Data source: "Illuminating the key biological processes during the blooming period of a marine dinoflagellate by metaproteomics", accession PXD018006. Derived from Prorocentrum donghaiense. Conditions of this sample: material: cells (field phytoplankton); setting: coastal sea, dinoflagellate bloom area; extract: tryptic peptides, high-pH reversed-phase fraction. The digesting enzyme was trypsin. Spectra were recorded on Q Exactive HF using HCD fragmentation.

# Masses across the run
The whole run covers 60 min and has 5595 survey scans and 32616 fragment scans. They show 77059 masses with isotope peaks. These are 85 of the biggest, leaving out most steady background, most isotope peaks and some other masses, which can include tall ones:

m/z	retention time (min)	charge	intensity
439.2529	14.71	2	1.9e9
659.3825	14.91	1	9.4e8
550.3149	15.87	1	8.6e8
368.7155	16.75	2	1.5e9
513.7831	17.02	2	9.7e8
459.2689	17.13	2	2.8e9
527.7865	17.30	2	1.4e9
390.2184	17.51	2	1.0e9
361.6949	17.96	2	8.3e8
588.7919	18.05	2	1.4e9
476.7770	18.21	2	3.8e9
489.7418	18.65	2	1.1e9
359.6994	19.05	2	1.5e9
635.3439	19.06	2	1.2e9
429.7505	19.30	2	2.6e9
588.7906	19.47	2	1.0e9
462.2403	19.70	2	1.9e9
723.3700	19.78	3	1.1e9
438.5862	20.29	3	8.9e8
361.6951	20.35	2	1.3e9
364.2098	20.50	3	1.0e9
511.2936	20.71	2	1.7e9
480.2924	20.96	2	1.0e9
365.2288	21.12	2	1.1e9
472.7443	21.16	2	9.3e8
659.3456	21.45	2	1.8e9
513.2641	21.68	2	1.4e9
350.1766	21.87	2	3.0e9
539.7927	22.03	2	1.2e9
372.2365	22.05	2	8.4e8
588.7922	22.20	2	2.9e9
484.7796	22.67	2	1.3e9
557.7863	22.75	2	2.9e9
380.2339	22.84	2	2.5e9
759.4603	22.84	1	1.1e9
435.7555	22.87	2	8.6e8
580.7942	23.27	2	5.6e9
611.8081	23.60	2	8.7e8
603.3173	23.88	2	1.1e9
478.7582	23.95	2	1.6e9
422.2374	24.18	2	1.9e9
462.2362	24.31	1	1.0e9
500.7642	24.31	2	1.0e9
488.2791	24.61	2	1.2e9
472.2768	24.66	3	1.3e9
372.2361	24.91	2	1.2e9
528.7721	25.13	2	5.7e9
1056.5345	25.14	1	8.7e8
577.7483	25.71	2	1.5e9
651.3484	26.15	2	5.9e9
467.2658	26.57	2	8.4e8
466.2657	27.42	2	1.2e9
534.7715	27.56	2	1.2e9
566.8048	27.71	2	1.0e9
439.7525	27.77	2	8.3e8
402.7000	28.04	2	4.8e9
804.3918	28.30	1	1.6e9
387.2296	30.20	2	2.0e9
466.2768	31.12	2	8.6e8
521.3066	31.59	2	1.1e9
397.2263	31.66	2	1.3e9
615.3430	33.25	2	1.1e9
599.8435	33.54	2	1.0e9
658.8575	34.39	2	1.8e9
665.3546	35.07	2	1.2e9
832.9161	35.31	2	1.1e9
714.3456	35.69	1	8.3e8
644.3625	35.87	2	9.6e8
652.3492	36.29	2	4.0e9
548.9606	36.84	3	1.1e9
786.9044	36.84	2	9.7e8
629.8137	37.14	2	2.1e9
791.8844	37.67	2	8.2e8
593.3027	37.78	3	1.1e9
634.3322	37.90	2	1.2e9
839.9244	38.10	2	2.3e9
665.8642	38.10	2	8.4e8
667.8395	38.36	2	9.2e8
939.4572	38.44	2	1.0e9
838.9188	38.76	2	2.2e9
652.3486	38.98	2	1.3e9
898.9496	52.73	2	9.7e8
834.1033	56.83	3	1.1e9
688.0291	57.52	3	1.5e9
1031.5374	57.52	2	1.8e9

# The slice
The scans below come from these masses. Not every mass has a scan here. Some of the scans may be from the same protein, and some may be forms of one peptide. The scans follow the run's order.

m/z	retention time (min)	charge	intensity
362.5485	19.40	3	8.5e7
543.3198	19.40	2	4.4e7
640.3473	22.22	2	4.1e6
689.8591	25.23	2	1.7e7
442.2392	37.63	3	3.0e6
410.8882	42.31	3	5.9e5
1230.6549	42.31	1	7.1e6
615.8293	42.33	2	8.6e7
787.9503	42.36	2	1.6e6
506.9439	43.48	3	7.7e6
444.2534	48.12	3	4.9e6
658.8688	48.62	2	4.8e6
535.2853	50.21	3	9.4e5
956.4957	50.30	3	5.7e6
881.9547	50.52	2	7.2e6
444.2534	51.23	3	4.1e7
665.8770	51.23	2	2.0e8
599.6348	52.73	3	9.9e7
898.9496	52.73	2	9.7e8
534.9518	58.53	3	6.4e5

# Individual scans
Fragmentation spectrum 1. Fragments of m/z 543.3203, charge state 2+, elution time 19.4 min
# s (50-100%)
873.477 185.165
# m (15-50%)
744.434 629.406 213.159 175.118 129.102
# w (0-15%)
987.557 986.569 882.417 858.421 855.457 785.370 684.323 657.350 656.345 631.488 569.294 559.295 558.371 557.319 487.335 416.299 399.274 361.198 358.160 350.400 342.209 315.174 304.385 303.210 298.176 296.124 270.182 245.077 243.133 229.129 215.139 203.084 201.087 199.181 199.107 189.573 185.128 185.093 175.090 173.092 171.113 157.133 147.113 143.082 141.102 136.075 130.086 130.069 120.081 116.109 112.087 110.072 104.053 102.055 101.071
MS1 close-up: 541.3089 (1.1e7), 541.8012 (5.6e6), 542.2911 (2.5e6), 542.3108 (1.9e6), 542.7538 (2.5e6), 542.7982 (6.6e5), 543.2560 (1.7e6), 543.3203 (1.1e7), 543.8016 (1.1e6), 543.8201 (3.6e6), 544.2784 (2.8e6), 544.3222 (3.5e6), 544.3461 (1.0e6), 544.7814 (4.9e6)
Call: VLEDAAALKR, very strong
Protein: Uncharacterized protein (PCOR1329_LOCUS72777, A0ABN9X6K0, Prorocentrum cordatum)
Peak annotations: 175.118 is y1 | 303.210 is y2 | 416.299 is y3 | 487.335 is y4 | 558.371 is y5 | 629.406 is y6 | 744.434 is y7 | 873.477 is y8 | 986.569 is y9 | 213.159 is b2 | 399.274 is y3-NH3 | 185.165 is a2 | 143.082 is AA internal | 157.133 is AL-CO internal | 185.128 is AL internal | 215.139 is LE-CO internal | 243.133 is LE internal | 245.077 is ED internal | 358.160 is LED internal | 102.055 is E immonium | 112.087 is R-NH3 immonium

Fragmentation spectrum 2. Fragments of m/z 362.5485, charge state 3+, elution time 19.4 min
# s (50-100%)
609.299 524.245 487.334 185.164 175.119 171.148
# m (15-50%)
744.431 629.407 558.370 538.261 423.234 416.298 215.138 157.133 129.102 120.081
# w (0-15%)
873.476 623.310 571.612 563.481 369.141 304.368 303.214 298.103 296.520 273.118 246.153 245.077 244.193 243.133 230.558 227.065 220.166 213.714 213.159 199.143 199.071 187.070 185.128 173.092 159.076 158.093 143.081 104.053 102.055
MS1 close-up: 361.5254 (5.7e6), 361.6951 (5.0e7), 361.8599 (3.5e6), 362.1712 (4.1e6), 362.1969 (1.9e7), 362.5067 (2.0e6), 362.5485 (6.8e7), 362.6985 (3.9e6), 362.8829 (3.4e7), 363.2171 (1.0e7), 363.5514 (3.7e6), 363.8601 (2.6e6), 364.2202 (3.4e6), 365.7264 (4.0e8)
Same neutral mass as scan 1, at another charge and at about the same time. Recurring here: that scan's y1, y2, y3, y4, y5, y6, y7 and y8.
Call: VLEDAAALKR, very strong
Protein: Uncharacterized protein (PCOR1329_LOCUS72777, A0ABN9X6K0, Prorocentrum cordatum)
Peak annotations: 175.119 is y1 | 303.214 is y2 | 416.298 is y3 | 487.334 is y4 | 558.370 is y5 | 629.407 is y6 | 744.431 is y7 | 873.476 is y8 | 213.159 is b2 | 158.093 is y1-NH3 | 185.164 is a2 | 102.055 is E immonium

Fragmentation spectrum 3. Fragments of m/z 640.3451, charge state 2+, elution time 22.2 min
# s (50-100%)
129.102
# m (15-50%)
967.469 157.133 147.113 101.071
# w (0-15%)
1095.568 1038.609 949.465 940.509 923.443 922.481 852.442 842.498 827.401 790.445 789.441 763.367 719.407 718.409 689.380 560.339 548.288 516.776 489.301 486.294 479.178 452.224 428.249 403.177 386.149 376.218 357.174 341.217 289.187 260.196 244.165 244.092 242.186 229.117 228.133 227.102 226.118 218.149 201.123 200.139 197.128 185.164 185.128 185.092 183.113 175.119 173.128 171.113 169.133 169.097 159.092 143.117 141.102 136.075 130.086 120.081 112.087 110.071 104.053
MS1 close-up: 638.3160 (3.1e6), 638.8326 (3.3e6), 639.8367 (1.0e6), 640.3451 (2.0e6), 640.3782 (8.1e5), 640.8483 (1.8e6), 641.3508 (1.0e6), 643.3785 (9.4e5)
Call: AIKDYEALSAAK, very strong
Protein: Uncharacterized protein (PCOR1329_LOCUS66987, A0ABN9WG09, Prorocentrum cordatum)
Peak annotations: 147.113 is y1 | 218.149 is y2 | 289.187 is y3 | 376.218 is y4 | 489.301 is y5 | 560.339 is y6 | 689.380 is y7 | 852.442 is y8 | 967.469 is y9 | 1095.568 is y10 | 548.288 is y10++ | 185.128 is b2 | 428.249 is b4 | 129.102 is y1-H2O | 130.086 is y1-NH3 | 200.139 is y2-H2O | 201.123 is y2-NH3 | 949.465 is y9-H2O | 157.133 is a2 | 479.178 is DYEA internal | 136.075 is Y immonium

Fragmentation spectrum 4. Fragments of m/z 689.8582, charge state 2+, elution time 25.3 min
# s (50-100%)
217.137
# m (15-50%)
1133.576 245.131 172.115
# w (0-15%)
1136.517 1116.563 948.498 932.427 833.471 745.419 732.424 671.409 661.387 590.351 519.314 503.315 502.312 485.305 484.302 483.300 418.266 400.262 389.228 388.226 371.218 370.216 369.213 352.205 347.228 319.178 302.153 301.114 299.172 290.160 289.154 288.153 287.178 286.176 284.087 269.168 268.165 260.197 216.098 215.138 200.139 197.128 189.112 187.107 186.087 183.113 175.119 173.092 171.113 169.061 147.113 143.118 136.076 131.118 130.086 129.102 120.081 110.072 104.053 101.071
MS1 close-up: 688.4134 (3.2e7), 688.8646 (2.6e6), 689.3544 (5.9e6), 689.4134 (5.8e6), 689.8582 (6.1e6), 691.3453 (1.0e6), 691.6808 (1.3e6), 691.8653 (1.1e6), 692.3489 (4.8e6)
Call: MIGQDTAAATASLK via the M+1 peak, very strong
Protein: Uncharacterized protein (PCOR1329_LOCUS21781, A0ABN9RLA2, Prorocentrum cordatum)
Peak annotations: 147.113 is y1 | 260.197 is y2 | 347.228 is y3 | 418.266 is y4 | 519.314 is y5 | 590.351 is y6 | 661.387 is y7 | 732.424 is y8 | 833.471 is y9 | 948.498 is y10 | 1133.576 is y12 | 245.131 is b2 | 302.153 is b3 | 129.102 is y1-H2O | 130.086 is y1-NH3 | 217.137 is a2 | 143.118 is IG-CO internal | 171.113 is IG internal | 173.092 is TA internal | 186.087 is GQ internal | 299.172 is IGQ internal | 301.114 is GQD internal | 101.071 is Q immonium | 104.053 is M immonium

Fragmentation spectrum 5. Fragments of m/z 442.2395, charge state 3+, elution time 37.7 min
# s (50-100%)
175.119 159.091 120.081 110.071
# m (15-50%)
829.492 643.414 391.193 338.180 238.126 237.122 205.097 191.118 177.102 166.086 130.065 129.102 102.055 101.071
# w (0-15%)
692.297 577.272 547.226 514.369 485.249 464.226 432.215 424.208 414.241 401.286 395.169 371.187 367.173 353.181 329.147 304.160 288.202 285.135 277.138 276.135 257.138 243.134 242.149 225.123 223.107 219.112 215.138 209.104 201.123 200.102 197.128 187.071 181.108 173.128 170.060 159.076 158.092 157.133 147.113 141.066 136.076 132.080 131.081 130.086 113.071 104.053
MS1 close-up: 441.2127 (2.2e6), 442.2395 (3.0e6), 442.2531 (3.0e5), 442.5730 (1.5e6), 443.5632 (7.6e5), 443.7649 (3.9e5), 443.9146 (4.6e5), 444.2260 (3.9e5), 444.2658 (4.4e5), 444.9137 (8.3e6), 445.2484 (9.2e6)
Call: TGEAHWELLLR, very strong
Protein: CN hydrolase domain-containing protein (PCOR1329_LOCUS53941, A0ABN9V4L1, Prorocentrum cordatum)
Peak annotations: 175.119 is y1 | 288.202 is y2 | 401.286 is y3 | 514.369 is y4 | 643.414 is y5 | 829.492 is y6 | 159.076 is b2 | 158.092 is y1-NH3 | 141.066 is b2-H2O | 131.081 is a2 | 395.169 is GEAH internal | 102.055 is E immonium | 110.071 is H immonium | 159.091 is W immonium

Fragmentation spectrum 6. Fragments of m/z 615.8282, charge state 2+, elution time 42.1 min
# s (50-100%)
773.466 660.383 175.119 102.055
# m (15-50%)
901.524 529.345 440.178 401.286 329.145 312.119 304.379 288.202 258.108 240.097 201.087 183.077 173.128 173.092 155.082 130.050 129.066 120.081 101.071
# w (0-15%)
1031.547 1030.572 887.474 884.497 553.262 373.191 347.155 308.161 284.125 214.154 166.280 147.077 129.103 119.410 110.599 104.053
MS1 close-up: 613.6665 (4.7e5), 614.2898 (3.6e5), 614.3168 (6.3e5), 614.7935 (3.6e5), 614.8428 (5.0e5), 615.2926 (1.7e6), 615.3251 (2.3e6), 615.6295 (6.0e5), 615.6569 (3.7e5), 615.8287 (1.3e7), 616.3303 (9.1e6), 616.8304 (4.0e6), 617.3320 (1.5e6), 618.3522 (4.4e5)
Call: EAEQIMQLLR, very strong
Protein: 14-3-3 domain-containing protein (PCOR1329_LOCUS41071, A0ABN9TQE1, Prorocentrum cordatum)
Peak annotations: 175.119 is y1 | 288.202 is y2 | 401.286 is y3 | 529.345 is y4 | 660.383 is y5 | 773.466 is y6 | 901.524 is y7 | 1030.572 is y8 | 201.087 is b2 | 884.497 is y7-NH3 | 183.077 is b2-H2O | 312.119 is b3-H2O | 440.178 is b4-H2O | 553.262 is b5-H2O | 102.055 is a1 | 173.092 is a2 | 240.097 is EQ-H2O internal | 258.108 is EQ internal | 329.145 is AEQ internal | 373.191 is QIM internal | 101.071 is Q immonium | 104.053 is M immonium

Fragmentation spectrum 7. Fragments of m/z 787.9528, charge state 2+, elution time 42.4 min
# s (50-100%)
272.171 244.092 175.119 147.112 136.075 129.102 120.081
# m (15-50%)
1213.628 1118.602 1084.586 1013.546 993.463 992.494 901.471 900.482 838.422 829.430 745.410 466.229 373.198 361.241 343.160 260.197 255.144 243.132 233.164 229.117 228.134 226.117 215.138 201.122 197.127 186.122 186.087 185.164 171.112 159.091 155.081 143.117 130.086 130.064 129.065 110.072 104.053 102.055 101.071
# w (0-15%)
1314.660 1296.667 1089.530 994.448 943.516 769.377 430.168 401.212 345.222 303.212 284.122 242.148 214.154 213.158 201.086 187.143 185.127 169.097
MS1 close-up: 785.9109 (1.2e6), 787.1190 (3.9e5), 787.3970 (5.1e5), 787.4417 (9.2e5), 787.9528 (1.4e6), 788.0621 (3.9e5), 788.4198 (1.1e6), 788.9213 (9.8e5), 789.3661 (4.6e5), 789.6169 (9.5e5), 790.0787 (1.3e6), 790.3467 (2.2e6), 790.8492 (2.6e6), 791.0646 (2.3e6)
Call: TRTDELLALAETIK via the M+1 peak, weak / TRSEELLALAETIK via the M+1 peak, very weak
Protein: Uncharacterized protein (PCOR1329_LOCUS66987, A0ABN9WG09, Prorocentrum cordatum), if the peptide is right
Peak annotations, taking the likeliest candidate: 147.112 is y1 | 260.197 is y2 | 361.241 is y3 | 829.430 is b7 | 900.482 is b8 | 1013.546 is b9 | 1084.586 is b10 | 1213.628 is b11 | 1314.660 is b12 | 129.102 is y1-H2O | 130.086 is y1-NH3 | 1296.667 is b12-H2O | 102.055 is E immonium

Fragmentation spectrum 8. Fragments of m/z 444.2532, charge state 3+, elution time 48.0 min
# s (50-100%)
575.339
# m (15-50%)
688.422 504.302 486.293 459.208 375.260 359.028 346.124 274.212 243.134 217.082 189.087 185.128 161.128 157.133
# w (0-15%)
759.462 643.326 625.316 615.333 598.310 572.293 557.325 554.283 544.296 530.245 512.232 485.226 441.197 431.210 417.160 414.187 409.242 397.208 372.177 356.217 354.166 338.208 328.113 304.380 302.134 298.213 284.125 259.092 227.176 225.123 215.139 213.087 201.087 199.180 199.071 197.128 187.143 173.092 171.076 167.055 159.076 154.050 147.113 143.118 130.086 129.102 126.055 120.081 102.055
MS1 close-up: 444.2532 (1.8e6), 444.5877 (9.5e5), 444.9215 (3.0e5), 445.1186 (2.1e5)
Call: not identified

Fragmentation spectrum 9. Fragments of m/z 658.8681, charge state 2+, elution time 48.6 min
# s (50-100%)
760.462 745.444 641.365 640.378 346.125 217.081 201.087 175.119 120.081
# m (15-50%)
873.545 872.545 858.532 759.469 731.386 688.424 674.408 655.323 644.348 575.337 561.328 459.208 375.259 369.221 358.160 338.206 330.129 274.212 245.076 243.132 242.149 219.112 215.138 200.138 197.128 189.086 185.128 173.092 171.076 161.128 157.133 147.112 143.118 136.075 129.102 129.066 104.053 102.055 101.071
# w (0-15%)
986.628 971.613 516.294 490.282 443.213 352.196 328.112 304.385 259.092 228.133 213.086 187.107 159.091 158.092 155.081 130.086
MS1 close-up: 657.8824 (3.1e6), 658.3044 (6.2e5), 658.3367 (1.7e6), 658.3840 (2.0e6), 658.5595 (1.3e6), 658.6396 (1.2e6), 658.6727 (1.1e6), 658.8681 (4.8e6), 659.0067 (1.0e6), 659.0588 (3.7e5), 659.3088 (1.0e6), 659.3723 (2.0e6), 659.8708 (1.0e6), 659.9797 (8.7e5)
Call: SEELLALAETIK, strong / TDELLALAETIK, very weak
Peak annotations, taking the likeliest candidate: 147.112 is y1 | 490.282 is y4 | 561.328 is y5 | 674.408 is y6 | 745.444 is y7 | 858.532 is y8 | 971.613 is y9 | 217.081 is b2 | 346.125 is b3 | 459.208 is b4 | 129.102 is y1-H2O | 130.086 is y1-NH3 | 328.112 is b3-H2O | 189.086 is a2 | 102.055 is E immonium

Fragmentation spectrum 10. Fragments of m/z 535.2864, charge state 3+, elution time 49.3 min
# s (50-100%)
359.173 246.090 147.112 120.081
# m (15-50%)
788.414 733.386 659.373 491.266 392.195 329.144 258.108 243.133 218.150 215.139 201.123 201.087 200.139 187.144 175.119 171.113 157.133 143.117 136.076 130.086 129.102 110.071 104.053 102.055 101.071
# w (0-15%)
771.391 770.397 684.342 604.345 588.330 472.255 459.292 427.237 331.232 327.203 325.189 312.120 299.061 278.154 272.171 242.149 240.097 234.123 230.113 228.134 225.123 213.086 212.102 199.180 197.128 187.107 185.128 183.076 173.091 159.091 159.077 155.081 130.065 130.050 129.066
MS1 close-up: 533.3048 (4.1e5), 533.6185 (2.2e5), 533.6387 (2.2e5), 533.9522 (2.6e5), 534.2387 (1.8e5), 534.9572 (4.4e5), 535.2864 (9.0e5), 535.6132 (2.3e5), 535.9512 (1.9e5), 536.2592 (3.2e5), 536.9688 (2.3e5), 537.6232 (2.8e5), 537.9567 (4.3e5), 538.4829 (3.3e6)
Call: LEASGELAVEIVNMK via the M+1 peak, very strong
Protein: Uncharacterized protein (PCOR1329_LOCUS66987, A0ABN9WG09, Prorocentrum cordatum)
Peak annotations: 147.112 is y1 | 278.154 is y2 | 392.195 is y3 | 491.266 is y4 | 604.345 is y5 | 733.386 is y6 | 243.133 is b2 | 771.391 is b8 | 129.102 is y1-H2O | 130.086 is y1-NH3 | 225.123 is b2-H2O | 215.139 is a2 | 327.203 is IVN internal | 102.055 is E immonium | 104.053 is M immonium

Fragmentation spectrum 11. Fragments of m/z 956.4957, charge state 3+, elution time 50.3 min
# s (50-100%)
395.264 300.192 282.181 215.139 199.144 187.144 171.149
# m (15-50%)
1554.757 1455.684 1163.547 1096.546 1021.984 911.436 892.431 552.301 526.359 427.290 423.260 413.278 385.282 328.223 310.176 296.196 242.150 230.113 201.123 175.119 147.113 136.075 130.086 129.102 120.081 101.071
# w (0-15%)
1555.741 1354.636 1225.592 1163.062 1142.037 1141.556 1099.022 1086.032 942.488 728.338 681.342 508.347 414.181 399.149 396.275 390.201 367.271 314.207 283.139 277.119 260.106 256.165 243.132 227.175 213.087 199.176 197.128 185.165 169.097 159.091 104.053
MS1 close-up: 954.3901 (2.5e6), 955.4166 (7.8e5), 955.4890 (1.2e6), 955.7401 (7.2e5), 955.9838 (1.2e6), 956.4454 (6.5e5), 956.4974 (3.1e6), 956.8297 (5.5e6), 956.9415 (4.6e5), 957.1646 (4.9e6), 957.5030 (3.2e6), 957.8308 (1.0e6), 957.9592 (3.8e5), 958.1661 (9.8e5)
Call: none found

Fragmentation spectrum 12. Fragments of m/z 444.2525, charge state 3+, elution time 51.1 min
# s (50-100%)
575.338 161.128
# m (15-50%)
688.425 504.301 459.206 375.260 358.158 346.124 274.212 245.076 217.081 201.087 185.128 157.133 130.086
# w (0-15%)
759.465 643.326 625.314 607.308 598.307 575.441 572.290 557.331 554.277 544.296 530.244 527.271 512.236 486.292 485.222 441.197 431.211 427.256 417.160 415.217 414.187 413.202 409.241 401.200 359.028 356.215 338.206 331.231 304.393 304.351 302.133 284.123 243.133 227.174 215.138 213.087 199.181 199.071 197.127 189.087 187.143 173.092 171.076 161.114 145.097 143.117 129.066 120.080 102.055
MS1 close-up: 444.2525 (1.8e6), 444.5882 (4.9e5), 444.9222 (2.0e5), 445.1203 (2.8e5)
Call: no reliable match

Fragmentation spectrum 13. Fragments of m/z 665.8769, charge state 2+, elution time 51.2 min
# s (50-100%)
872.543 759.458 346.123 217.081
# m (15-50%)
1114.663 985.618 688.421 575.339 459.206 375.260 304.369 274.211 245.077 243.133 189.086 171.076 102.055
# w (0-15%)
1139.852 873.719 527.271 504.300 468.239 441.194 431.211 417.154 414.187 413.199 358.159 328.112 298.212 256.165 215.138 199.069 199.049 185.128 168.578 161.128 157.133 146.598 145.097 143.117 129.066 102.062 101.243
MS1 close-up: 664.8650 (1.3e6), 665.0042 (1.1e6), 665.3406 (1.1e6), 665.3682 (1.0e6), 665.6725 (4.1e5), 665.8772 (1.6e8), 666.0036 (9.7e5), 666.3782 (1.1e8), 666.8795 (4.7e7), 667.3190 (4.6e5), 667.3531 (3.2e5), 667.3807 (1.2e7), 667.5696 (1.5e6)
Call: no confident match

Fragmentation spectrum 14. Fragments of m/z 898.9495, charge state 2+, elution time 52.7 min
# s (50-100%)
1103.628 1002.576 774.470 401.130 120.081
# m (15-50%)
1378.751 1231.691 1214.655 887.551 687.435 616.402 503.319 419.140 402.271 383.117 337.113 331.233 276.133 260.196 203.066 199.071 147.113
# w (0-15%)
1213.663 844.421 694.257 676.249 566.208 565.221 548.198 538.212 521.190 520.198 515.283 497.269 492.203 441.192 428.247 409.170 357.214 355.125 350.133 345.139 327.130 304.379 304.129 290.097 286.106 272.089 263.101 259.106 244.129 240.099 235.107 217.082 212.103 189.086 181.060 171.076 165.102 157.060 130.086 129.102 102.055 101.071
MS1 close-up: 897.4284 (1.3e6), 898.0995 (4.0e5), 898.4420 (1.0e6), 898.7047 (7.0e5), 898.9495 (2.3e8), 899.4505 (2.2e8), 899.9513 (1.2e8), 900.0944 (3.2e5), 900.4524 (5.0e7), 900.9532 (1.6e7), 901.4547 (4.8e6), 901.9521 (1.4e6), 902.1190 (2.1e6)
Call: ESSDFQTDLSALTAAIK, very strong
Protein: a variant or close relative of Uncharacterized protein (PCOR1329_LOCUS66987, A0ABN9WG09, Prorocentrum cordatum)
Peak annotations: 147.113 is y1 | 260.196 is y2 | 331.233 is y3 | 402.271 is y4 | 503.319 is y5 | 616.402 is y6 | 687.435 is y7 | 774.470 is y8 | 887.551 is y9 | 1002.576 is y10 | 1103.628 is y11 | 1231.691 is y12 | 1378.751 is y13 | 217.082 is b2 | 419.140 is b4 | 566.208 is b5 | 129.102 is y1-H2O | 130.086 is y1-NH3 | 1214.655 is y12-NH3 | 199.071 is b2-H2O | 286.106 is b3-H2O | 401.130 is b4-H2O | 548.198 is b5-H2O | 676.249 is b6-H2O | 102.055 is a1 | 189.086 is a2 | 538.212 is a5 | 203.066 is SD internal | 235.107 is DF-CO internal | 244.129 is TAA internal | 263.101 is DF internal | 272.089 is SSD-H2O internal | 276.133 is FQ internal | 290.097 is SSD internal | 327.130 is QTD-H2O internal | 345.139 is QTD internal | 350.133 is SDF internal | 357.214 is ALTA internal | 101.071 is Q immonium | 120.081 is F immonium

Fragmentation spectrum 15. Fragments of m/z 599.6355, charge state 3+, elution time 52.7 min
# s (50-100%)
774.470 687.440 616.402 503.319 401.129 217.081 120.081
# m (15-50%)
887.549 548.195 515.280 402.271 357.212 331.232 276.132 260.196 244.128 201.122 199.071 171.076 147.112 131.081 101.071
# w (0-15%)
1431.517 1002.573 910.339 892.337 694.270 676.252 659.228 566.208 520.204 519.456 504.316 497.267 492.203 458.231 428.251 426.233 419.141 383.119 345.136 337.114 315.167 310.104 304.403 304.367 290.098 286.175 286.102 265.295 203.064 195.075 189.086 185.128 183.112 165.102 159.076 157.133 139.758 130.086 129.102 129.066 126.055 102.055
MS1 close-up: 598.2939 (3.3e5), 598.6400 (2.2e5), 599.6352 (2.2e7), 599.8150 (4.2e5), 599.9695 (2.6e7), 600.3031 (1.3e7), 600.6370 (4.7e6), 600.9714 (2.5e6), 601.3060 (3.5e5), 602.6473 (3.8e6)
The same neutral mass as scan 14, at another charge and at about the same time. Recurring here: scan 14's y3, y4, y5, y6, y7, y8, y9 and y10.
Call: ESSDFQTDLSALTAAIK, very strong
Protein: a variant or close relative of Uncharacterized protein (PCOR1329_LOCUS66987, A0ABN9WG09, Prorocentrum cordatum)
Peak annotations: 147.112 is y1 | 260.196 is y2 | 331.232 is y3 | 402.271 is y4 | 503.319 is y5 | 616.402 is y6 | 687.440 is y7 | 774.470 is y8 | 887.549 is y9 | 1002.573 is y10 | 217.081 is b2 | 419.141 is b4 | 566.208 is b5 | 694.270 is b6 | 910.339 is b8 | 129.102 is y1-H2O | 130.086 is y1-NH3 | 199.071 is b2-H2O | 286.102 is b3-H2O | 401.129 is b4-H2O | 548.195 is b5-H2O | 676.252 is b6-H2O | 892.337 is b8-H2O | 102.055 is a1 | 189.086 is a2 | 131.081 is SA-CO internal | 157.133 is AL-CO internal | 159.076 is SA internal | 183.112 is LS-H2O internal | 185.128 is AL internal | 201.122 is LS internal | 203.064 is SD internal | 244.128 is TAA internal | 276.132 is FQ internal | 286.175 is ALT internal | 290.098 is SSD internal | 357.212 is ALTA internal | 101.071 is Q immonium | 120.081 is F immonium

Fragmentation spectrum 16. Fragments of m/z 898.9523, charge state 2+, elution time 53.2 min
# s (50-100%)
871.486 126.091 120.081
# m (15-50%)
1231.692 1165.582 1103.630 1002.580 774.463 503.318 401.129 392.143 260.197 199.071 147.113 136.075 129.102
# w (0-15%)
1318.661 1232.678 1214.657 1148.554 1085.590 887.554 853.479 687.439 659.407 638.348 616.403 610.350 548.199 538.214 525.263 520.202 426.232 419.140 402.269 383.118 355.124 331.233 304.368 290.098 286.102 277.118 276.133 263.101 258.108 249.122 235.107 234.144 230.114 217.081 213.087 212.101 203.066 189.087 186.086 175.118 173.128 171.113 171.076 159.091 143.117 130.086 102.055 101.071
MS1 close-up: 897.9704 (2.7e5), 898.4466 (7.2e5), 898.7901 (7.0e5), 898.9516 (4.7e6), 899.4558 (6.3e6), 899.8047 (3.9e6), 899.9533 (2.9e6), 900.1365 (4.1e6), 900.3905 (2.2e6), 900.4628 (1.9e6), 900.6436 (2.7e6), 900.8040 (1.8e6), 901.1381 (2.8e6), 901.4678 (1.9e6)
Same neutral mass as scan 15, in a different charge state. The peaks in common include that scan's y3, y4, y5, y6, y7, y8, y9 and y10.
Call: ESSDFQTDLSALTAAIK, very strong
Protein: a variant or close relative of Uncharacterized protein (PCOR1329_LOCUS66987, A0ABN9WG09, Prorocentrum cordatum)
Peak annotations: 147.113 is y1 | 260.197 is y2 | 331.233 is y3 | 402.269 is y4 | 503.318 is y5 | 616.403 is y6 | 687.439 is y7 | 774.463 is y8 | 887.554 is y9 | 1002.580 is y10 | 1103.630 is y11 | 1231.692 is y12 | 217.081 is b2 | 419.140 is b4 | 129.102 is y1-H2O | 130.086 is y1-NH3 | 1214.657 is y12-NH3 | 199.071 is b2-H2O | 286.102 is b3-H2O | 401.129 is b4-H2O | 548.199 is b5-H2O | 102.055 is a1 | 189.087 is a2 | 203.066 is SD internal | 212.101 is QT-H2O internal | 230.114 is QT internal | 235.107 is DF-CO internal | 263.101 is DF internal | 276.133 is FQ internal | 290.098 is SSD internal | 101.071 is Q immonium | 120.081 is F immonium

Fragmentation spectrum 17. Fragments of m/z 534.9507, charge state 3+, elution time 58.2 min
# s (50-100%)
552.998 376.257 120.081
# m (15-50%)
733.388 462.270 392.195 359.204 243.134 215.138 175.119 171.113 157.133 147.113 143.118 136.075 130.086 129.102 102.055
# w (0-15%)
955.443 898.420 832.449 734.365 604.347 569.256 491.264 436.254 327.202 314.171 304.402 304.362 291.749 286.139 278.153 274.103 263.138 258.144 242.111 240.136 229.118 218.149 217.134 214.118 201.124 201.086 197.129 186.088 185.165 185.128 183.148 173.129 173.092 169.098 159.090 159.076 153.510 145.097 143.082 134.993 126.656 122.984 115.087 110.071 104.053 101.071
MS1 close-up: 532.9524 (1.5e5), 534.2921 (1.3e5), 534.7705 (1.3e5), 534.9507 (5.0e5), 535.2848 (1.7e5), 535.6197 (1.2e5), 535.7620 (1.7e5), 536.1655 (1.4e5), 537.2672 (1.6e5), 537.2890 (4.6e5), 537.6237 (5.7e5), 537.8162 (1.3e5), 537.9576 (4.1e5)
Call: LEASGELAVEIVNMK, very strong
Protein: Uncharacterized protein (PCOR1329_LOCUS66987, A0ABN9WG09, Prorocentrum cordatum)
Peak annotations: 147.113 is y1 | 278.153 is y2 | 392.195 is y3 | 491.264 is y4 | 604.347 is y5 | 733.388 is y6 | 243.134 is b2 | 314.171 is b3 | 129.102 is y1-H2O | 130.086 is y1-NH3 | 569.256 is b6-H2O | 215.138 is a2 | 274.103 is SGE internal | 327.202 is IVN internal | 102.055 is E immonium | 104.053 is M immonium

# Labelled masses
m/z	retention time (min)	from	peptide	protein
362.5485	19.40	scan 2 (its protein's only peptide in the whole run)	VLEDAAALKR	Uncharacterized protein (A0ABN9X6K0) (rests on one peptide)
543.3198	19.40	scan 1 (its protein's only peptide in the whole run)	VLEDAAALKR	Uncharacterized protein (A0ABN9X6K0) (rests on one peptide)
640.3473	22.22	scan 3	AIKDYEALSAAK	Uncharacterized protein (A0ABN9WG09)
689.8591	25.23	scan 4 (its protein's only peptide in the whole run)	MIGQDTAAATASLK via the M+1 peak	Uncharacterized protein (A0ABN9RLA2) (rests on one peptide)
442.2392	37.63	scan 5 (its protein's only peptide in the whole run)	TGEAHWELLLR	CN hydrolase domain-containing protein (A0ABN9V4L1) (rests on one peptide)
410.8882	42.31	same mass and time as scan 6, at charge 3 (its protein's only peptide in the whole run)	EAEQIMQLLR	14-3-3 domain-containing protein (A0ABN9TQE1) (rests on one peptide)
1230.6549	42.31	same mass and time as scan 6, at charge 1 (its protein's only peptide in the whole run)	EAEQIMQLLR	14-3-3 domain-containing protein (A0ABN9TQE1) (rests on one peptide)
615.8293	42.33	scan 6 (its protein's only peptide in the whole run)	EAEQIMQLLR	14-3-3 domain-containing protein (A0ABN9TQE1) (rests on one peptide)
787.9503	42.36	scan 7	TRTDELLALAETIK via the M+1 peak (uncertain)	Uncharacterized protein (A0ABN9WG09), if the peptide is right
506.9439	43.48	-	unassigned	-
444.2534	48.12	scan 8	unassigned	-
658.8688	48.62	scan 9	SEELLALAETIK	-
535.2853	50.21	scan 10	LEASGELAVEIVNMK via the M+1 peak	Uncharacterized protein (A0ABN9WG09)
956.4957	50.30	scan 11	unassigned	-
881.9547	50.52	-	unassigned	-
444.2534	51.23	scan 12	unassigned	-
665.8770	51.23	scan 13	unassigned	-
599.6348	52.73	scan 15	ESSDFQTDLSALTAAIK	a variant or close relative of Uncharacterized protein (A0ABN9WG09)
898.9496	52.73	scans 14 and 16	ESSDFQTDLSALTAAIK	a variant or close relative of Uncharacterized protein (A0ABN9WG09)
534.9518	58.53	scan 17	LEASGELAVEIVNMK	Uncharacterized protein (A0ABN9WG09)

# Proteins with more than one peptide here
- Scans 3, 10, 14, 15, 16 and 17: 3 peptides of Uncharacterized protein (PCOR1329_LOCUS66987, A0ABN9WG09, Prorocentrum cordatum) or of its close relatives. Scan 7 may belong here too.